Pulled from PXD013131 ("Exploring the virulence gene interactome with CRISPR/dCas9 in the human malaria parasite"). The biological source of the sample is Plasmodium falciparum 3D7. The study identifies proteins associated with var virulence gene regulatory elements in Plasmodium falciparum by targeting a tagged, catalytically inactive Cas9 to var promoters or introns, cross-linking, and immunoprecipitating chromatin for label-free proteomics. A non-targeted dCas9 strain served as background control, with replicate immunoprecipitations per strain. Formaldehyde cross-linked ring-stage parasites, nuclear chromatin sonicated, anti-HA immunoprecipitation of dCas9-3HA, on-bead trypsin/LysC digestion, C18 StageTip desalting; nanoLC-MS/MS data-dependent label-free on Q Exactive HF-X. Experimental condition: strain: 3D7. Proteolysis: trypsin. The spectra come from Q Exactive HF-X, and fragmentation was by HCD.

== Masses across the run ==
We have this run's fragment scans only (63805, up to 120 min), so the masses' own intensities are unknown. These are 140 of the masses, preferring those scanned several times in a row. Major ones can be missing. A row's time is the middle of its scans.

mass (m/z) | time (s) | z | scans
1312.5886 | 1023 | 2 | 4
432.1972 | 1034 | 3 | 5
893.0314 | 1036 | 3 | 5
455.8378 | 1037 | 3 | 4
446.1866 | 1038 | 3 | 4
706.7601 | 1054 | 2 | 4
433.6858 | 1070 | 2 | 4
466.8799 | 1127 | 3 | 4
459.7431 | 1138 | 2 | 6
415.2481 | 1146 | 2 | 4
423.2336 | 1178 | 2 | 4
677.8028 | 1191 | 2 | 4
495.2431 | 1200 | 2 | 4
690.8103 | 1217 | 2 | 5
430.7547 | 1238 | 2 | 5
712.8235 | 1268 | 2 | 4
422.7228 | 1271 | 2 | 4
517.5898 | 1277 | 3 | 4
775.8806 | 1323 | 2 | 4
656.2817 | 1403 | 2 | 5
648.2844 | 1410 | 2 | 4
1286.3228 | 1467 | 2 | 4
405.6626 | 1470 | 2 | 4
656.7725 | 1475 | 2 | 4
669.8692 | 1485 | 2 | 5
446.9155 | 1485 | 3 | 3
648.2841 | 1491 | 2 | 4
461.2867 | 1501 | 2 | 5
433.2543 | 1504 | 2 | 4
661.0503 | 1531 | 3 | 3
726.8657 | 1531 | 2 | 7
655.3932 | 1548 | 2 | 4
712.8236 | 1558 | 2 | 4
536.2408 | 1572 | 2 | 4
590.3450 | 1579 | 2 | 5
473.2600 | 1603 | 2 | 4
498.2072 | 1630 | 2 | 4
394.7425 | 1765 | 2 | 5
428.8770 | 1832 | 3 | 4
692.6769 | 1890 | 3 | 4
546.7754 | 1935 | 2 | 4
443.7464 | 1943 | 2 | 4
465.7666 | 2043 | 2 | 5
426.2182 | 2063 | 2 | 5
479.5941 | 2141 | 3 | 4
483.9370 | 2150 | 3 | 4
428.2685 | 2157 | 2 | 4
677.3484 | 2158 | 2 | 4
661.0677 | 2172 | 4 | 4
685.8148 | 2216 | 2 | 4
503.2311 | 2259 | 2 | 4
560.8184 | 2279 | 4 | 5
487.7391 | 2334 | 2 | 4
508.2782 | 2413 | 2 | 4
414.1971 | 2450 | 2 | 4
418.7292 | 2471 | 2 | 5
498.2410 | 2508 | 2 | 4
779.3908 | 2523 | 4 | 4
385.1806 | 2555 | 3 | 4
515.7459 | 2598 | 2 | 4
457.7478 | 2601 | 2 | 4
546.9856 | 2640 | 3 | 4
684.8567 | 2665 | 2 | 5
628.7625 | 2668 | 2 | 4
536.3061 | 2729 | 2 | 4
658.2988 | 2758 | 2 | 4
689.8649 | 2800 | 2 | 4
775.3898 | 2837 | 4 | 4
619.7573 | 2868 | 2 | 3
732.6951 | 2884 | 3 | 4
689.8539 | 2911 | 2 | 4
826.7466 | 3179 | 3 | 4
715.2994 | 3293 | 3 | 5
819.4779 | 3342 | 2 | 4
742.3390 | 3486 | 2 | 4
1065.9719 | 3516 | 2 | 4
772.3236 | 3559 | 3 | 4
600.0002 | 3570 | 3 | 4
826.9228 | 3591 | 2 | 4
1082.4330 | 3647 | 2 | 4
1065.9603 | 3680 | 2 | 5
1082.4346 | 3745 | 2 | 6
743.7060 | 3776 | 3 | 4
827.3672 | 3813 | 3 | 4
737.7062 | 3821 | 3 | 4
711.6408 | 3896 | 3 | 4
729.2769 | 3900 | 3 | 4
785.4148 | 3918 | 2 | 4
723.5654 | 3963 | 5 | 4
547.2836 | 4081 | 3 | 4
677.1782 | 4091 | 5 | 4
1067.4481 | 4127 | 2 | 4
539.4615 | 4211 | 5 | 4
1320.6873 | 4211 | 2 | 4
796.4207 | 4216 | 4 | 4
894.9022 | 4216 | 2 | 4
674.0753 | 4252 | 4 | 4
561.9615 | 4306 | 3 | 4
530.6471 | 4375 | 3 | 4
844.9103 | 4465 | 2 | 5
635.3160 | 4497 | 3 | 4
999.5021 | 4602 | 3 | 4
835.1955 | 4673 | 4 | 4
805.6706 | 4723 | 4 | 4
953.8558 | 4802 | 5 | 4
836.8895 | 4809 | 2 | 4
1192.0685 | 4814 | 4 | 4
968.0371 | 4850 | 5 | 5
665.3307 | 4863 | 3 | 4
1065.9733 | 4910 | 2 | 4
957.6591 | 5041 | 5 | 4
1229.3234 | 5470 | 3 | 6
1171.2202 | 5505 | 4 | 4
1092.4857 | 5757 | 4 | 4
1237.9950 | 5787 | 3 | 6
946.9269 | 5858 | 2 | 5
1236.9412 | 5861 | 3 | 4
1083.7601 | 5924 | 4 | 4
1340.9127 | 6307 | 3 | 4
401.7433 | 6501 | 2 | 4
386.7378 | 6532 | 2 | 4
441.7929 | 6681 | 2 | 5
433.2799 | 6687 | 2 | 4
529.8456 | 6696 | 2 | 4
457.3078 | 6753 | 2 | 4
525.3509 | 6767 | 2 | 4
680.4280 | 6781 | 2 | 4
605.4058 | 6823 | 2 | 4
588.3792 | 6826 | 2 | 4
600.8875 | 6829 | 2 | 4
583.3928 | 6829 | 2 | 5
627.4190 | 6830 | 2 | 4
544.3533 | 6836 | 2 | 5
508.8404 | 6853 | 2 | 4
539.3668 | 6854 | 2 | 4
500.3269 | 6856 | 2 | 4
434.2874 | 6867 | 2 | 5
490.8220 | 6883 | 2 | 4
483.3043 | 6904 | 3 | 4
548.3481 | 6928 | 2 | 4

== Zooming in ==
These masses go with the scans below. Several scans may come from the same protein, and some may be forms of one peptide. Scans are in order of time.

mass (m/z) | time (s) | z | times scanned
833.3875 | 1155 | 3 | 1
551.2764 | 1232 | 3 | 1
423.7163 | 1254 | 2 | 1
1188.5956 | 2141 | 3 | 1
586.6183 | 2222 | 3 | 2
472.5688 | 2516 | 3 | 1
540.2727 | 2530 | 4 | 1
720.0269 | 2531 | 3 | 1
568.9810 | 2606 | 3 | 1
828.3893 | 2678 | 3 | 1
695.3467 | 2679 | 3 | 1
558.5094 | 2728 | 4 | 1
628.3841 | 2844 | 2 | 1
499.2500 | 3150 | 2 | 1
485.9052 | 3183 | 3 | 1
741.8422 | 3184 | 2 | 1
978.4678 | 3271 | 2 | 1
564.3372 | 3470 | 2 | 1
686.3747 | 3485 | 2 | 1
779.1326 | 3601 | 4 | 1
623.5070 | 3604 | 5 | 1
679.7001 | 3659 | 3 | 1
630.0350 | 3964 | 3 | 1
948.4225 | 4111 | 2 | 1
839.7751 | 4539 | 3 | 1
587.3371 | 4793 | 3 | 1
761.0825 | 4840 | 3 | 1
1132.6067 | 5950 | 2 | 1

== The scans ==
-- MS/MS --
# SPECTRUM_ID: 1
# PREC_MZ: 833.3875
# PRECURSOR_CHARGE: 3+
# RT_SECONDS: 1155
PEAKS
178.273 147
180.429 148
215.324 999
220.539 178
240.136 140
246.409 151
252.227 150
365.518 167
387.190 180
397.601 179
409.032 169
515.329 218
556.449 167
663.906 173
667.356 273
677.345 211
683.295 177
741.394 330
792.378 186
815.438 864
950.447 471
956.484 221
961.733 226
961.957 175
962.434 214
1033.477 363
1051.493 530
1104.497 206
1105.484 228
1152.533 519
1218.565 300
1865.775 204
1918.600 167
Best hit: KEEATASTSGAANQTTGTDADKTDK
Chance of being right: 0.90
Lower-ranked matches: none in contention
Source protein: Polyadenylate-binding protein (PF3D7_1224300, Q8I5H4)
Peaks accounted for:
240.136,b2-H2O
387.190,b3
677.345,y6
792.378,y7
950.447,y9
962.434,b10
1033.477,b11
1051.493,y10
1104.497,b12
1152.533,y11
1218.565,b13

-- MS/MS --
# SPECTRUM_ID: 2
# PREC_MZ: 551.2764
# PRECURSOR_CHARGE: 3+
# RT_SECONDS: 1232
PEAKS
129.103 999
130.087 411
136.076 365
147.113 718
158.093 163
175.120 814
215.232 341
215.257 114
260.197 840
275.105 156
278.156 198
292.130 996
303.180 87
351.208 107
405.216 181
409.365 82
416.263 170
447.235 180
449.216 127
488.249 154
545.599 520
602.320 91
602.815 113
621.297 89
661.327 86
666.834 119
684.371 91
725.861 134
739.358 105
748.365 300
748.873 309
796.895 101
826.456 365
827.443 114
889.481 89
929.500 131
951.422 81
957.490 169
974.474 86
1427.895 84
Best hit: RYEATSGGEREIQR
Chance of being right: 0.99
Lower-ranked matches: none in contention
Source protein: 26S proteasome regulatory subunit 4 homolog (PF3D7_1008400, Q8IJW0)
Peaks accounted for:
136.076,Y immonium
158.093,y1-NH3
175.120,y1
303.180,y2
351.208,y5++
416.263,y3
449.216,b3
545.599,precursor-NH3+++
621.297,b5
666.834,y12++
739.358,b13++
748.365,y13++
748.873,y13++ isotope
951.422,b9

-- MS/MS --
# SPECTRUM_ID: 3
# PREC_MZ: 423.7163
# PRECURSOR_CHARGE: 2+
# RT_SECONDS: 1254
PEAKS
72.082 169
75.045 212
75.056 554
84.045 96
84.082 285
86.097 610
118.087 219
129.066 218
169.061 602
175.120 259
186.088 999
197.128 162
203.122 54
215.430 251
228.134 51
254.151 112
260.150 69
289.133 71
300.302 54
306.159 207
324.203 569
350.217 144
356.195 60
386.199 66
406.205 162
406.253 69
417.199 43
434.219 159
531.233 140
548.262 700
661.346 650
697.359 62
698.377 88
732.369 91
Best hit: GQINQMR
Chance of being right: 0.98
Lower-ranked matches: none in contention
Source protein: Polyadenylate-binding protein (PF3D7_1224300, Q8I5H4)
Peaks accounted for:
84.045,Q-NH3 immonium
86.097,L/I immonium
169.061,b2-NH3
175.120,y1
186.088,b2
228.134,int IN
289.133,y2-NH3
306.159,y2
356.195,int QIN
434.219,y3
531.233,y4-NH3
548.262,y4
661.346,y5

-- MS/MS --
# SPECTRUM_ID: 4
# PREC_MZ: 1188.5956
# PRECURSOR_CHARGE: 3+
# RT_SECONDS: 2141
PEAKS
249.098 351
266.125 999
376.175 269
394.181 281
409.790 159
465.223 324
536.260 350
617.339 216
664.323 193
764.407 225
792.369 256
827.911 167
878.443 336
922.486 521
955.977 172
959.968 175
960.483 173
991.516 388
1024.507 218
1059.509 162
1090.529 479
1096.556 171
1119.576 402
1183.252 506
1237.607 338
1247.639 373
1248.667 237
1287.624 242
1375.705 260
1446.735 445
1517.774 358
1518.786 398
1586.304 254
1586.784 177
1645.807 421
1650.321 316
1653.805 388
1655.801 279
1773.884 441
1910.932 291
Best hit: HQQAAQQQAVHQQAVHQQAAQQQLNFNTNLR
Chance of being right: 0.99
Lower-ranked matches: none in contention
Source protein: Polyadenylate-binding protein (PF3D7_1224300, Q8I5H4)
Peaks accounted for:
249.098,b2-NH3
266.125,b2
376.175,b3-H2O
394.181,b3
465.223,b4
536.260,b5
617.339,y5
664.323,b6
764.407,y6
792.369,b7
878.443,y7
955.977,y16++
959.968,b17++
991.516,y8
1059.509,b19++
1090.529,b10
1096.556,y19-NH3++
1119.576,y9
1237.607,y21++
1247.639,y10
1375.705,y11
1446.735,y12
1517.774,y13
1518.786,y13 isotope
1645.807,y14
1653.805,b15
1773.884,y15
1910.932,y16

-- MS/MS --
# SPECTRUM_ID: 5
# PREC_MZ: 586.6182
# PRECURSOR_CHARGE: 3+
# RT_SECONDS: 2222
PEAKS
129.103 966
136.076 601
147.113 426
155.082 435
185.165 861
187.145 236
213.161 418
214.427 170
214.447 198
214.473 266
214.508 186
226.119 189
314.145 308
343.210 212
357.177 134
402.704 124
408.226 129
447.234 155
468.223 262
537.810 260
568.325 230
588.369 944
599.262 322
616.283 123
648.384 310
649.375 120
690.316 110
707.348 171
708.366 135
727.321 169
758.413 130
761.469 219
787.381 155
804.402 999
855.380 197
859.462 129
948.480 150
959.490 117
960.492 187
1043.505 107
Best hit: NPQQMQQVPQGNNFK
Chance of being right: 0.99
Lower-ranked matches: none in contention
Source protein: Polyadenylate-binding protein (PF3D7_1224300, Q8I5H4)
Peaks accounted for:
129.103,y1-H2O
147.113,y1
402.704,y7++
408.226,y3
468.223,b4
599.262,b5
690.316,y6-NH3
707.348,y6
727.321,b6
787.381,y7-NH3
804.402,y7
855.380,b7

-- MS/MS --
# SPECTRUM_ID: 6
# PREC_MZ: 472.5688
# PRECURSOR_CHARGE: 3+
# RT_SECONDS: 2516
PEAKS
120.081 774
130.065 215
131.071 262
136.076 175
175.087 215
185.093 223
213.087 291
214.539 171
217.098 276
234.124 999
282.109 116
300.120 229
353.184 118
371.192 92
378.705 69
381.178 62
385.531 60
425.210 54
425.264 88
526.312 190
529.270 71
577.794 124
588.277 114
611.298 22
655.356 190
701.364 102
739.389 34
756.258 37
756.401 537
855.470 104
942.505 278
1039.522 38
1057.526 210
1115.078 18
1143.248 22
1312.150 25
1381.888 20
Best hit: NFPDSVTETHLR
Chance of being right: 0.99
Lower-ranked matches: none in contention
Source protein: Polyadenylate-binding protein (PF3D7_1224300, Q8I5H4)
Peaks accounted for:
120.081,F immonium
185.093,int PD-CO
213.087,int PD
234.124,a2
282.109,int PDS-H2O
300.120,int PDS
353.184,y9+++
378.705,y6++
385.531,y10+++
425.264,y3
526.312,y4
529.270,y9++
577.794,y10++
655.356,y5
756.401,y6
855.470,y7
942.505,y8
1039.522,y9-H2O
1057.526,y9

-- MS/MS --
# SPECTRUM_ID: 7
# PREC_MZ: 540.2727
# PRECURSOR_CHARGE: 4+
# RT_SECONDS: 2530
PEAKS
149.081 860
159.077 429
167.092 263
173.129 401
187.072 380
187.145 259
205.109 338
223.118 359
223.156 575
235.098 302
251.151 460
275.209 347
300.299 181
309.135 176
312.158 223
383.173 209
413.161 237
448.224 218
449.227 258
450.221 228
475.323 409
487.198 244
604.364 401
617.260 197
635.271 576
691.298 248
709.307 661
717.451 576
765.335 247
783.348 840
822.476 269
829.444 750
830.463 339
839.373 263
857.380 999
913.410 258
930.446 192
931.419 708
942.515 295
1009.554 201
Best hit: YSNENDKALNYELESIKK
Chance of being right: 0.90
Lower-ranked matches: none in contention
Source protein: Plasmodium RESA N-terminal domain-containing protein (PF3D7_0731300, Q8IBE9)
Peaks accounted for:
275.209,y2
475.323,y4
604.364,y5
717.451,y6
1009.554,y8

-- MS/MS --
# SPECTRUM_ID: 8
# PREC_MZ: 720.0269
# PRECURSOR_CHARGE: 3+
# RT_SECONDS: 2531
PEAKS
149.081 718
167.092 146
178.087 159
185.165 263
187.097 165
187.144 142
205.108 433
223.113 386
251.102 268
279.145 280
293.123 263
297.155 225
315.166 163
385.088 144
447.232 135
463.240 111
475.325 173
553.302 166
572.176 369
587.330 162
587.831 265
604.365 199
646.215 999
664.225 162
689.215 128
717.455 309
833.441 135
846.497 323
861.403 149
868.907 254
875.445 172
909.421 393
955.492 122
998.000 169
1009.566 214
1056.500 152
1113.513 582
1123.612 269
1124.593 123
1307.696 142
The same neutral mass as scan 7, at another charge and at about the same time. Shared peaks include scan 7's y4, y5, y6 and y8.
Best hit: YSNENDKALNYELESIKK
Chance of being right: 0.99
Lower-ranked matches: none in contention
Source protein: Plasmodium RESA N-terminal domain-containing protein (PF3D7_0731300, Q8IBE9)
Peaks accounted for:
251.102,b2
315.166,int DKA
475.325,y4
553.302,y9-H2O++
587.330,y5-NH3
604.365,y5
717.455,y6
846.497,y7
998.000,y17++
1009.566,y8
1123.612,y9
1307.696,y11

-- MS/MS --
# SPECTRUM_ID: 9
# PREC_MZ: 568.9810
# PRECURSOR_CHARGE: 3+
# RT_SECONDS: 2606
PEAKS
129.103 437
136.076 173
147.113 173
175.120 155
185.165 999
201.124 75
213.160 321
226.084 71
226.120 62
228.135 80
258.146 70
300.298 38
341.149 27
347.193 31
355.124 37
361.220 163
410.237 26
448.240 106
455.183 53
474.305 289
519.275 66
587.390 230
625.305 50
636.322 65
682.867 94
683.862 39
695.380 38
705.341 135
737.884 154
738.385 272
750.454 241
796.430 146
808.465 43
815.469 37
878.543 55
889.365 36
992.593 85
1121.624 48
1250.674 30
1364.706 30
Best hit: IVQNEENKYILSVR
Chance of being right: 0.99
Lower-ranked matches: none in contention
Source protein: Plasmodium RESA N-terminal domain-containing protein (PF3D7_0731300, Q8IBE9)
Peaks accounted for:
136.076,Y immonium
175.120,y1
185.165,a2
201.124,int LS
213.160,b2
228.135,int VQ
361.220,y3
474.305,y4
587.390,y5
682.867,y11++
737.884,y12-H2O++
738.385,y12-NH3++
750.454,y6
796.430,y13++
878.543,y7
992.593,y8
1121.624,y9
1250.674,y10
1364.706,y11

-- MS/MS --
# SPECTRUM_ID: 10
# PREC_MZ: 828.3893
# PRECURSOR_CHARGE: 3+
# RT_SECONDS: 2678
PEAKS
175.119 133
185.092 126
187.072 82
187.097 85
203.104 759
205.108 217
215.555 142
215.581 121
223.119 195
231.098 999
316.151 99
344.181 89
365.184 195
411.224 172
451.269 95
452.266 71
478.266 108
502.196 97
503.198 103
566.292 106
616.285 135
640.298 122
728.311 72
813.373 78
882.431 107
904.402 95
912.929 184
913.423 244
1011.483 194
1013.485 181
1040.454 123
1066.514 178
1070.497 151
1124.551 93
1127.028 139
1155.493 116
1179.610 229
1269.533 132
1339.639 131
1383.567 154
Best hit: TELDSLNQNENTIENKNDYTK
Chance of being right: 0.90
Lower-ranked matches: none in contention
Source protein: RanBD1 domain-containing protein (PF3D7_0404300, Q8I1Y6)
Peaks accounted for:
203.104,a2
231.098,b2
316.151,int LDS
344.181,b3
411.224,y3
640.298,y5
882.431,y7
904.402,y15-NH3++
912.929,y15++
913.423,b16-H2O++
1011.483,y8
1070.497,y18++
1124.551,y9
1127.028,y19++
1339.639,y11

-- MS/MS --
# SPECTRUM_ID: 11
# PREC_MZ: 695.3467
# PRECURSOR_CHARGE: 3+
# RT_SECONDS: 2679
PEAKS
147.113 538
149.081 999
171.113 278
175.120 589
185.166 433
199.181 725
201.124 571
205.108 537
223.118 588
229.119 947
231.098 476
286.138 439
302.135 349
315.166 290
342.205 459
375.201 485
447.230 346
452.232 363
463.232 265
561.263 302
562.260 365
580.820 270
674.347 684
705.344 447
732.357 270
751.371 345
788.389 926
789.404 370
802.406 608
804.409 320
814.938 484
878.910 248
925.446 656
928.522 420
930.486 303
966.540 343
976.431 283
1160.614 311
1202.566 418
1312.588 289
Best hit: KSLGYAYVNYHNLADAER
Chance of being right: 0.90
Lower-ranked matches: none in contention
Source protein: Polyadenylate-binding protein (PF3D7_1224300, Q8I5H4)
Peaks accounted for:
175.120,y1
375.201,y3
463.232,y8++
561.263,y5
674.347,y6
788.389,y7
789.404,b14-NH3++
925.446,y8
1202.566,y10

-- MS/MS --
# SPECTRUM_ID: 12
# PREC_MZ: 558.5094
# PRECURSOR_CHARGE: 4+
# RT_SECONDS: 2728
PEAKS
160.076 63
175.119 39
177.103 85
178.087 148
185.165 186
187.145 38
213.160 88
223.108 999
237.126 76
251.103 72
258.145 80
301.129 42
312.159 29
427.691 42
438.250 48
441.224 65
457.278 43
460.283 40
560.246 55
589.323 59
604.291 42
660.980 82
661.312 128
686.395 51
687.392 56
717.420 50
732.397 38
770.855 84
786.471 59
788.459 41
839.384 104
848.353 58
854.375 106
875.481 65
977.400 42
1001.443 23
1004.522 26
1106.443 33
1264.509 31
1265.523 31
Best hit: SYGFVHYEDEESAKEAIEK
Chance of being right: 0.99
Lower-ranked matches: none in contention
Source protein: Polyadenylate-binding protein (PF3D7_1224300, Q8I5H4)
Peaks accounted for:
223.108,a2
251.103,b2
258.145,y2-H2O
301.129,int HY
427.691,b7++
438.250,y8++
441.224,int GFVH
460.283,y4
589.323,y5
660.980,y17+++
661.312,y17+++ isotope
717.420,y6
770.855,y13++
788.459,y7
839.384,y14++
854.375,b7
875.481,y8
1004.522,y9

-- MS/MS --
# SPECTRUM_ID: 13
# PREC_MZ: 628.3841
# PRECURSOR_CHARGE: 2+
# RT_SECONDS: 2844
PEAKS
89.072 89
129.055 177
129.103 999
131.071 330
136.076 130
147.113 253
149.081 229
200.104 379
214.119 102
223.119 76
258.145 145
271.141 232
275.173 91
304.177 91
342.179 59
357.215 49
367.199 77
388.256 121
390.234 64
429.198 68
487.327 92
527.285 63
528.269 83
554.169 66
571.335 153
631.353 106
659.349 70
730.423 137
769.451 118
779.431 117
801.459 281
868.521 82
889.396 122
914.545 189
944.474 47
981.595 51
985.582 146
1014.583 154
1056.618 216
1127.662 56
Best hit: KIDEALVVLQK
Chance of being right: 0.99
Lower-ranked matches: none in contention
Source protein: Polyadenylate-binding protein (PF3D7_1224300, Q8I5H4)
Peaks accounted for:
129.103,y1-H2O
147.113,y1
258.145,y2-NH3
275.173,y2
357.215,b3
388.256,y3
487.327,y4
769.451,b7
868.521,b8
981.595,b9
1014.583,y9
1127.662,y10

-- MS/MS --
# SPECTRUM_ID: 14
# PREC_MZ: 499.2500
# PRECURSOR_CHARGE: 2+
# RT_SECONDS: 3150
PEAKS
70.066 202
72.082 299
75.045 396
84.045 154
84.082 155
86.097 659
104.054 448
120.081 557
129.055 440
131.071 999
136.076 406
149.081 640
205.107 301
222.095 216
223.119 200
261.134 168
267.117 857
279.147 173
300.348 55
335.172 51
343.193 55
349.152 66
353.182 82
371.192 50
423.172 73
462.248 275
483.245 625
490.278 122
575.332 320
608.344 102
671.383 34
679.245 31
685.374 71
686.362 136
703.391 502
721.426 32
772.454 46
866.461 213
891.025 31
Best hit: MYQLWTR
Chance of being right: 0.99
Lower-ranked matches: none in contention
Source protein: Plasmodium RESA N-terminal domain-containing protein (PF3D7_0731300, Q8IBE9)
Peaks accounted for:
84.045,Q-NH3 immonium
86.097,L/I immonium
104.054,M immonium
136.076,Y immonium
267.117,a2
343.193,y5-H2O++
423.172,b3
462.248,y3
575.332,y4
685.374,y5-H2O
686.362,y5-NH3
703.391,y5
866.461,y6

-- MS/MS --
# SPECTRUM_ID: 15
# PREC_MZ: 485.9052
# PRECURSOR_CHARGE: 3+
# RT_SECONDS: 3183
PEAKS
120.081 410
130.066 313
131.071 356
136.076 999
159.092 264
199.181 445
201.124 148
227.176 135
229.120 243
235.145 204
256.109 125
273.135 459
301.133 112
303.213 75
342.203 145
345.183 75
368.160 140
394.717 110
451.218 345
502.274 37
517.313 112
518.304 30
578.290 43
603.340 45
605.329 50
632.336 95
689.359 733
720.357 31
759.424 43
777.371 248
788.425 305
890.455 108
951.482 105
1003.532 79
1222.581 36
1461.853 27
Best hit: NWGFYVGDDVKR
Chance of being right: 0.99
Lower-ranked matches: none in contention
Source protein: Palmitoyltransferase (PF3D7_0609800, C6KSU5)
Peaks accounted for:
120.081,F immonium
136.076,Y immonium
159.092,W immonium
273.135,a2
301.133,b2
303.213,y2
345.183,y6++
368.160,int GFY
394.717,y7++
517.313,y4
578.290,y10++
632.336,y5
689.359,y6
788.425,y7
951.482,y8
Another precursor seems to contribute: LIVELIGDSEKNK, 3+, precursor 486.61. Ions: b2 227.176, y5 605.329, y6 720.357, y7 777.371, y8 890.455

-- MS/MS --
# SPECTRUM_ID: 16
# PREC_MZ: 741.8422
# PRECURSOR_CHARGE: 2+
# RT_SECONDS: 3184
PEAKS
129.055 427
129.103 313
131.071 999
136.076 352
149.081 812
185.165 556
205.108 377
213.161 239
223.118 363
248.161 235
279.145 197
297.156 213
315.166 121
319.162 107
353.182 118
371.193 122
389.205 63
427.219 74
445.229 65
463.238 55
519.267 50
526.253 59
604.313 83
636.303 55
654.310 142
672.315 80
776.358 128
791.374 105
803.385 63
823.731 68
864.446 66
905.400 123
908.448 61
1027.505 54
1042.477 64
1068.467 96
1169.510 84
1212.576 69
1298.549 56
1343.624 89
Best hit: IAETYEGDWVDGK
Chance of being right: 0.90
Lower-ranked matches: none in contention
Source protein: MORN repeat-containing protein 1 (PF3D7_1031200, Q8IJ93)
Peaks accounted for:
129.103,y1-H2O
136.076,Y immonium
319.162,y3
604.313,y5
776.358,y7
905.400,y8
1068.467,y9
1169.510,y10
1298.549,y11

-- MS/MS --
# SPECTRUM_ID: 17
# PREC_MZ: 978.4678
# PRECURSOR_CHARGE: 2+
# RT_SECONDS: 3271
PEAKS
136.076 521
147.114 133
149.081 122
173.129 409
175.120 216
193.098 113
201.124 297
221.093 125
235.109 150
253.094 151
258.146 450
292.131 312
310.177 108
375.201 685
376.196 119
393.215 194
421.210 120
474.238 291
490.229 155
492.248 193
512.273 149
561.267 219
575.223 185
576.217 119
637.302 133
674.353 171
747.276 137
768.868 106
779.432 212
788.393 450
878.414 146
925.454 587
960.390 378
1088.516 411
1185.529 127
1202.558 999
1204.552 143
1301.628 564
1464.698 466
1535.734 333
Relative to scan 11, the neutral mass is about 128.10 Da lighter. The peaks in common include that scan's y1, y3, y5, y6, y7, y8 and y10.
Best hit: SLGYAYVNYHNLADAER
Chance of being right: 0.99
Lower-ranked matches: none in contention
Source protein: Polyadenylate-binding protein (PF3D7_1224300, Q8I5H4)
Peaks accounted for:
136.076,Y immonium
173.129,a2
175.120,y1
193.098,int GY-CO
201.124,b2
221.093,int GY
235.109,int YA
258.146,b3
292.131,int GYA
375.201,y3
393.215,a4
421.210,b4
474.238,b5-H2O
490.229,y4
492.248,b5
561.267,y5
637.302,b6-H2O
674.353,y6
788.393,y7
878.414,y15++
925.454,y8
1088.516,y9
1185.529,y10-NH3
1202.558,y10
1301.628,y11
1464.698,y12
1535.734,y13

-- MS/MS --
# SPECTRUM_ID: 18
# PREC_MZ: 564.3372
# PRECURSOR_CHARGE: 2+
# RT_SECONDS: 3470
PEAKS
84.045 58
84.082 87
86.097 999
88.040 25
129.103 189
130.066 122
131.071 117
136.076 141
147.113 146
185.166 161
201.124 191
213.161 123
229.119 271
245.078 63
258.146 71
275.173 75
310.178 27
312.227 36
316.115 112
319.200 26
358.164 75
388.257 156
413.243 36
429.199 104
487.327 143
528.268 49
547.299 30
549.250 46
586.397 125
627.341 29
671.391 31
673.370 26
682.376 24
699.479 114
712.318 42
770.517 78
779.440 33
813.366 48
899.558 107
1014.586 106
Compared with scan 13, this peptide measures about 128.09 Da lighter. Shared peaks include scan 13's y1, y2, y3, y4 and y9. Moved by the same mass: that scan's b3 to 229.119 (b2 here).
Best hit: IDEALVVLQK
Chance of being right: 0.99
Lower-ranked matches: none in contention
Source protein: Polyadenylate-binding protein (PF3D7_1224300, Q8I5H4)
Peaks accounted for:
84.045,E-H2O immonium
84.082,K-NH3 immonium
86.097,L/I immonium
88.040,D immonium
129.103,y1-H2O
147.113,y1
185.166,int LV-CO
201.124,a2
213.161,int LV
229.119,b2
245.078,int DE
258.146,y2-NH3
275.173,y2
312.227,int LVV
316.115,int DEA
358.164,b3
388.257,y3
413.243,int EALV
429.199,b4
487.327,y4
586.397,y5
699.479,y6
770.517,y7
899.558,y8
1014.586,y9

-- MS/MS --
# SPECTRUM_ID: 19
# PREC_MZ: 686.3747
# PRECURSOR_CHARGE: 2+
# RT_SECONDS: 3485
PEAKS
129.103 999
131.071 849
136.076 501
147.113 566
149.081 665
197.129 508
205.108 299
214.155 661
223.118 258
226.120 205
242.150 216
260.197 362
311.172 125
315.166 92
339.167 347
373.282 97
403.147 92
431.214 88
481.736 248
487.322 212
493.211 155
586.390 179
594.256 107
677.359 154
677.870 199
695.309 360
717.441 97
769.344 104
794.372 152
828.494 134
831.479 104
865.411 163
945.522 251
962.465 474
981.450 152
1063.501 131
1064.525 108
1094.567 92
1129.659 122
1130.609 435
Best hit: QLGGANNMVNILK
Chance of being right: 0.99
Lower-ranked matches: none in contention
Source protein: Signal recognition particle 54 kDa protein (PF3D7_1450100, Q8IKX4)
Peaks accounted for:
129.103,y1-H2O
147.113,y1
214.155,a2
242.150,b2
260.197,y2
339.167,b4-NH3
373.282,y3
487.322,y4
586.390,y5
677.870,precursor-NH3++
717.441,y6
831.479,y7
945.522,y8
1130.609,y11

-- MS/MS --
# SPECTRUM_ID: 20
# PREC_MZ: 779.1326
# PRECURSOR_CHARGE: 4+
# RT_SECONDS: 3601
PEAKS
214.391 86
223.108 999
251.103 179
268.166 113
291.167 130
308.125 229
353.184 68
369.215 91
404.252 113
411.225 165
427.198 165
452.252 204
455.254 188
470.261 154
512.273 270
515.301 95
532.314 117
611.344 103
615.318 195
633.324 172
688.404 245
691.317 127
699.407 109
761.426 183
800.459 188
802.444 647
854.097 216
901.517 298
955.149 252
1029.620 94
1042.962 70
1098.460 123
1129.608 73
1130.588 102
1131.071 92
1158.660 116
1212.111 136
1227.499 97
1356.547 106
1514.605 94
Compared with scan 12, this peptide measures about 882.49 Da heavier. Shared peaks include scan 12's b2. Moved by the same mass, divided by the ion's charge: that scan's y13++ to 1212.111 (y22++ here), y17+++ to 955.149 (y26+++ here).
Best hit: SYGFVHYEDEESAKEAIEKVNGVQLGSK
Chance of being right: 0.99
Lower-ranked matches: none in contention
Source protein: Polyadenylate-binding protein (PF3D7_1224300, Q8I5H4)
Peaks accounted for:
223.108,a2
251.103,b2
291.167,y3
308.125,b3
404.252,y4
515.301,y10++
532.314,y5
688.404,y7
691.317,b6
800.459,y15++
802.444,y8
854.097,y23+++
901.517,y9
955.149,y26+++
1029.620,y10
1042.962,b18++
1098.460,b9
1130.588,y21++
1158.660,y11
1212.111,y22++
1227.499,b10
1356.547,b11
1514.605,b13

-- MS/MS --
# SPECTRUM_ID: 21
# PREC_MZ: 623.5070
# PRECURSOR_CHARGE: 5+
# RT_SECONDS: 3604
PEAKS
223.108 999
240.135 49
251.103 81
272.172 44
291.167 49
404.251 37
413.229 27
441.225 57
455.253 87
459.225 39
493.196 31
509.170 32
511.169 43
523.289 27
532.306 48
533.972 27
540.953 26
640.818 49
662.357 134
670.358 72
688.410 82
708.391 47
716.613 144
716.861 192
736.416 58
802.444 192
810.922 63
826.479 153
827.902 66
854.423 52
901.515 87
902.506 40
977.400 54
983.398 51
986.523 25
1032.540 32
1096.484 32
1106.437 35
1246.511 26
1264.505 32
The same neutral mass as scan 20, in a different charge state and at about the same time. Shared peaks include that scan's b2, y3, y4, y5, y7, y8 and y9.
Best hit: SYGFVHYEDEESAKEAIEKVNGVQLGSK
Chance of being right: 0.90
Lower-ranked matches: none in contention
Source protein: Polyadenylate-binding protein (PF3D7_1224300, Q8I5H4)
Peaks accounted for:
223.108,a2
251.103,b2
291.167,y3
404.251,y4
441.225,int GFVH
532.306,y5
533.972,y15+++
688.410,y7
736.416,y14++
802.444,y8
901.515,y9

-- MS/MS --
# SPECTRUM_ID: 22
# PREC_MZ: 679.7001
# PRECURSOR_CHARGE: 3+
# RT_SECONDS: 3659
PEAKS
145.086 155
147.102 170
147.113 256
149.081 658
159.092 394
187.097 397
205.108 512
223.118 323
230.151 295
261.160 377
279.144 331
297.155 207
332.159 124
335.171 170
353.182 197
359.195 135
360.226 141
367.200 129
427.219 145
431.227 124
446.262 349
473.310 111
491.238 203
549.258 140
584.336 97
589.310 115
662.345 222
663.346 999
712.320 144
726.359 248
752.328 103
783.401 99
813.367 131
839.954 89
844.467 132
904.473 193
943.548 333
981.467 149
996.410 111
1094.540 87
Best hit: TKELNEEHIVEEILVNK
Chance of being right: 0.99
Lower-ranked matches: none in contention
Source protein: Heat shock protein 90, putative (PF3D7_1118200, Q8III6)
Peaks accounted for:
147.113,y1
230.151,b2
261.160,y2
359.195,b3
360.226,y3
473.310,y4
491.238,b8++
726.359,b12++
783.401,y13++
839.954,y14++
844.467,y7
904.473,y15++
943.548,y8
981.467,b8
1094.540,b9

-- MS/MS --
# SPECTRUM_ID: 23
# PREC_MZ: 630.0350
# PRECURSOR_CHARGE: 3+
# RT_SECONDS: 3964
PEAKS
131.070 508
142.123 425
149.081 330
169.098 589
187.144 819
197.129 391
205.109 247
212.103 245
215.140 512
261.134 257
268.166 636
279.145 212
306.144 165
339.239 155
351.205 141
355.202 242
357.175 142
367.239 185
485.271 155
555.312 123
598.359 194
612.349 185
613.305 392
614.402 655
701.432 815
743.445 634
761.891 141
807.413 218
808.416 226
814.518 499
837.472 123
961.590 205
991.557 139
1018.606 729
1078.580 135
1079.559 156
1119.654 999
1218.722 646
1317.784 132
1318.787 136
Best hit: LTTSPAVVTGFLSPTLRK
Chance of being right: 0.99
Lower-ranked matches: none in contention
Source protein: Heat shock protein 90, putative (PF3D7_1118200, Q8III6)
Peaks accounted for:
169.098,int PA
187.144,a2
197.129,b2-H2O
215.140,b2
268.166,int PAV
306.144,int TGF
357.175,int TSPA
614.402,y5
701.432,y6
743.445,y14++
814.518,y7
961.590,y8
1018.606,y9
1119.654,y10
1218.722,y11
1317.784,y12
1318.787,y12 isotope

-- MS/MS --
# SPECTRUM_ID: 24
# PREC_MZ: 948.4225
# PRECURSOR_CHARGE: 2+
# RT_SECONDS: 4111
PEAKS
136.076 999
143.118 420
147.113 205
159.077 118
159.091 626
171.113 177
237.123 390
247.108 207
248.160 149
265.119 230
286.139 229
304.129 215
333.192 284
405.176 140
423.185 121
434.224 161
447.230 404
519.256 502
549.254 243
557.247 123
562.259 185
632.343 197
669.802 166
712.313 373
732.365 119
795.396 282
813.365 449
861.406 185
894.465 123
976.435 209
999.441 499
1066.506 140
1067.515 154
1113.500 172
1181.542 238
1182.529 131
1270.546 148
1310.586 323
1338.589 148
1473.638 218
Best hit: GTYTYEDGDVYIGEWK
Chance of being right: 0.99
Lower-ranked matches: none in contention
Source protein: MORN repeat-containing protein 1 (PF3D7_1031200, Q8IJ93)
Peaks accounted for:
136.076,Y immonium
143.118,int IG-CO
147.113,y1
159.077,b2
159.091,W immonium
171.113,int IG
237.123,int TY-CO
247.108,int TY-H2O
265.119,int TY
304.129,b3-H2O
333.192,y2
405.176,b4-H2O
423.185,b4
519.256,y4
632.343,y5
795.396,y6
894.465,y7
1066.506,y9
1067.515,y9 isotope
1181.542,y10
1310.586,y11
1473.638,y12

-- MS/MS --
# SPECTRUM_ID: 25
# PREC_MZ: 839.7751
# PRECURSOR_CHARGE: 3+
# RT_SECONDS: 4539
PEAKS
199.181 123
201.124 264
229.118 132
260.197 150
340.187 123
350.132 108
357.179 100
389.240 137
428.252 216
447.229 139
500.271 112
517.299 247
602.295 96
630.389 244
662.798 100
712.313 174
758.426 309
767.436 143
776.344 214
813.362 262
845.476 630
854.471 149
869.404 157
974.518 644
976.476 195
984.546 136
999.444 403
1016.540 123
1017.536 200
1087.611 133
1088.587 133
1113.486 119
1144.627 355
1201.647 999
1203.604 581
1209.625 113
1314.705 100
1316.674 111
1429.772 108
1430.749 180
Best hit: VEKAPLESYADIGGLESQIQEIK
Chance of being right: 0.99
Lower-ranked matches: none in contention
Source protein: 26S proteasome regulatory subunit 4 homolog (PF3D7_1008400, Q8IJW0)
Peaks accounted for:
201.124,a2
229.118,b2
260.197,y2
340.187,b3-NH3
357.179,int ADIG
389.240,y3
428.252,b4
500.271,y4-NH3
517.299,y4
602.295,b11++
630.389,y5
767.436,b7
845.476,y7
854.471,b8
974.518,y8
1017.536,b9
1087.611,y9
1144.627,y10
1201.647,y11
1203.604,b11
1209.625,y22++
1316.674,b12
1429.772,y13

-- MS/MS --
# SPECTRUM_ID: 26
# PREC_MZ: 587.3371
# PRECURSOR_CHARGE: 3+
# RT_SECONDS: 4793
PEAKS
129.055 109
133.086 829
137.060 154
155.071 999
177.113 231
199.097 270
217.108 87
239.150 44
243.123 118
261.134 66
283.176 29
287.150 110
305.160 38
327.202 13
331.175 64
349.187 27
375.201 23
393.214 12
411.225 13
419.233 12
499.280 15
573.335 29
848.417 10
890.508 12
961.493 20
Best hit: LTTSPAVVTGFLSPTLR
Chance of being right: 0.60
Lower-ranked matches: none in contention
Source protein: Heat shock protein 90, putative (PF3D7_1118200, Q8III6), if the peptide is right
Peaks accounted for:
573.335,y5
890.508,y8

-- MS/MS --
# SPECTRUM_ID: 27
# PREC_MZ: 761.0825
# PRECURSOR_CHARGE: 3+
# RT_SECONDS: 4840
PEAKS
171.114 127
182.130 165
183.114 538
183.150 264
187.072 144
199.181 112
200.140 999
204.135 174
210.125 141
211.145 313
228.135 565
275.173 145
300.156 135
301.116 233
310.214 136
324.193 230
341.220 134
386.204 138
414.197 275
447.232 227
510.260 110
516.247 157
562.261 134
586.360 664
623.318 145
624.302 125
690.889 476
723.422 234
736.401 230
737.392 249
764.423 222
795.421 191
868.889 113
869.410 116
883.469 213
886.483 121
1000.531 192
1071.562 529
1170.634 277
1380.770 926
Best hit: QVLGENLFPLVANYHPTLAGK
Chance of being right: 0.99
Lower-ranked matches: none in contention
Source protein: Polyadenylate-binding protein (PF3D7_1224300, Q8I5H4)
Peaks accounted for:
171.114,int LG
183.150,int PL-CO
187.072,int GE
200.140,a2
204.135,y2
210.125,b2-H2O
211.145,int PL
228.135,b2
275.173,y3
300.156,int LGE
301.116,int GEN
310.214,int PLV
324.193,b3-NH3
341.220,b3
414.197,int LGEN
510.260,b5-NH3
586.360,y6
623.318,b6-H2O
624.302,b6-NH3
690.889,y13++
723.422,y7
736.401,b7-H2O
737.392,b7-NH3
764.423,y14++
883.469,b8-H2O
886.483,y8
1000.531,y9
1071.562,y10
1170.634,y11
1380.770,y13

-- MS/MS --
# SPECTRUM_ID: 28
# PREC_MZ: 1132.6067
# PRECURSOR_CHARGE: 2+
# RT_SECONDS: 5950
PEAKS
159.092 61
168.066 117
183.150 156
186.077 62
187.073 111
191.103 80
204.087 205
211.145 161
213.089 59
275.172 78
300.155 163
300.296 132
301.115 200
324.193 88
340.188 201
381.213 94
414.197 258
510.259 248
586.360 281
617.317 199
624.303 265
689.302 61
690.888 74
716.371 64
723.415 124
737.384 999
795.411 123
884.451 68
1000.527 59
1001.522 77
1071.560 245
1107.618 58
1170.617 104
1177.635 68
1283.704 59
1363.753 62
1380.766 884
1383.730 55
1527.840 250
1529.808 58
Relative to scan 27, this peptide measures about 17.03 Da lighter. The peaks in common include that scan's y3, y6, y7, y9, y10, y11, y13 and y13++. Shifted by that mass: scan 27's b3 to 324.193.
Best hit: [Gln->pyro-Glu]-QVLGENLFPLVANYHPTLAGK
Chance of being right: 0.99
Lower-ranked matches: none in contention
Source protein: Polyadenylate-binding protein (PF3D7_1224300, Q8I5H4)
Peaks accounted for:
183.150,int PL-CO
187.073,int GE
211.145,int PL
275.172,y3
300.155,int LGE
301.115,int GEN
324.193,b3
381.213,b4
414.197,int LGEN
510.259,b5
586.360,y6
624.303,b6
690.888,y13++
723.415,y7
737.384,b7
884.451,b8
1000.527,y9
1071.560,y10
1170.617,y11
1283.704,y12
1363.753,y13-NH3
1380.766,y13
1527.840,y14

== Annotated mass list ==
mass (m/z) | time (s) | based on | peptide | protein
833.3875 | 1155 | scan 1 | KEEATASTSGAANQTTGTDADKTDK | Polyadenylate-binding protein (Q8I5H4)
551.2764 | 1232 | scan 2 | RYEATSGGEREIQR | 26S proteasome regulatory subunit 4 homolog (Q8IJW0)
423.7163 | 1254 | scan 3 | GQINQMR | Polyadenylate-binding protein (Q8I5H4)
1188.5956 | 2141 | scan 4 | HQQAAQQQAVHQQAVHQQAAQQQLNFNTNLR | Polyadenylate-binding protein (Q8I5H4)
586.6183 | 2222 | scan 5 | NPQQMQQVPQGNNFK | Polyadenylate-binding protein (Q8I5H4)
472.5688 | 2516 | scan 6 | NFPDSVTETHLR | Polyadenylate-binding protein (Q8I5H4)
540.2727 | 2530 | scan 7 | YSNENDKALNYELESIKK | Plasmodium RESA N-terminal domain-containing protein (Q8IBE9)
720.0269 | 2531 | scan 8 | YSNENDKALNYELESIKK | Plasmodium RESA N-terminal domain-containing protein (Q8IBE9)
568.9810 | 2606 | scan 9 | IVQNEENKYILSVR | Plasmodium RESA N-terminal domain-containing protein (Q8IBE9)
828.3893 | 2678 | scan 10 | TELDSLNQNENTIENKNDYTK | RanBD1 domain-containing protein (Q8I1Y6)
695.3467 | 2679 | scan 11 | KSLGYAYVNYHNLADAER | Polyadenylate-binding protein (Q8I5H4)
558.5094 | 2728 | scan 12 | SYGFVHYEDEESAKEAIEK | Polyadenylate-binding protein (Q8I5H4)
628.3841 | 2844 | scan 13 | KIDEALVVLQK | Polyadenylate-binding protein (Q8I5H4)
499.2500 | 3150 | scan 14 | MYQLWTR | Plasmodium RESA N-terminal domain-containing protein (Q8IBE9)
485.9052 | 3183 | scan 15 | NWGFYVGDDVKR | Palmitoyltransferase (C6KSU5)
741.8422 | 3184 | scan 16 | IAETYEGDWVDGK | MORN repeat-containing protein 1 (Q8IJ93)
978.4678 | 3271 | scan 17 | SLGYAYVNYHNLADAER | Polyadenylate-binding protein (Q8I5H4)
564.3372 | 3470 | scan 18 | IDEALVVLQK | Polyadenylate-binding protein (Q8I5H4)
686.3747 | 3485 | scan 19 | QLGGANNMVNILK | Signal recognition particle 54 kDa protein (Q8IKX4)
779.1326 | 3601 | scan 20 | SYGFVHYEDEESAKEAIEKVNGVQLGSK | Polyadenylate-binding protein (Q8I5H4)
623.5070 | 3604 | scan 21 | SYGFVHYEDEESAKEAIEKVNGVQLGSK | Polyadenylate-binding protein (Q8I5H4)
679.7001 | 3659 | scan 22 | TKELNEEHIVEEILVNK | Heat shock protein 90, putative (Q8III6)
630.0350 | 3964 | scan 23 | LTTSPAVVTGFLSPTLRK | Heat shock protein 90, putative (Q8III6)
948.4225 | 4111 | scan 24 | GTYTYEDGDVYIGEWK | MORN repeat-containing protein 1 (Q8IJ93)
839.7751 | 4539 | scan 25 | VEKAPLESYADIGGLESQIQEIK | 26S proteasome regulatory subunit 4 homolog (Q8IJW0)
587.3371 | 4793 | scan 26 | LTTSPAVVTGFLSPTLR (uncertain) | Heat shock protein 90, putative (Q8III6), if the peptide is right
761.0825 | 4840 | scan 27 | QVLGENLFPLVANYHPTLAGK | Polyadenylate-binding protein (Q8I5H4)
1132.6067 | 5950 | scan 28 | [Gln->pyro-Glu]-QVLGENLFPLVANYHPTLAGK | Polyadenylate-binding protein (Q8I5H4)

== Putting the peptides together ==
- Scans 1, 3, 4, 5, 6, 11, 12, 13, 17, 18, 20, 21, 27 and 28: 12 peptides of Polyadenylate-binding protein (PF3D7_1224300, Q8I5H4). These scans cover residues 55-72, 145-172, 199-210, 270-294, 593-630, 752-766, 817-837 and 863-873 of its 875 residues.
- Scans 2 and 25: 2 peptides of 26S proteasome regulatory subunit 4 homolog (PF3D7_1008400, Q8IJW0). These scans cover residues 184-206 and 302-315 of its 448 residues.
- Scans 7, 8, 9 and 14: 3 peptides of Plasmodium RESA N-terminal domain-containing protein (PF3D7_0731300, Q8IBE9). These scans cover residues 132-149 and 158-178 of its 317 residues.
- Scans 16 and 24: 2 peptides of MORN repeat-containing protein 1 (PF3D7_1031200, Q8IJ93). These scans cover residues 113-128 and 147-159 of its 364 residues.
- Scans 22 and 23: 2 peptides of Heat shock protein 90, putative (PF3D7_1118200, Q8III6). These scans cover residues 438-454 and 769-786 of its 930 residues. Scan 26 may belong here too.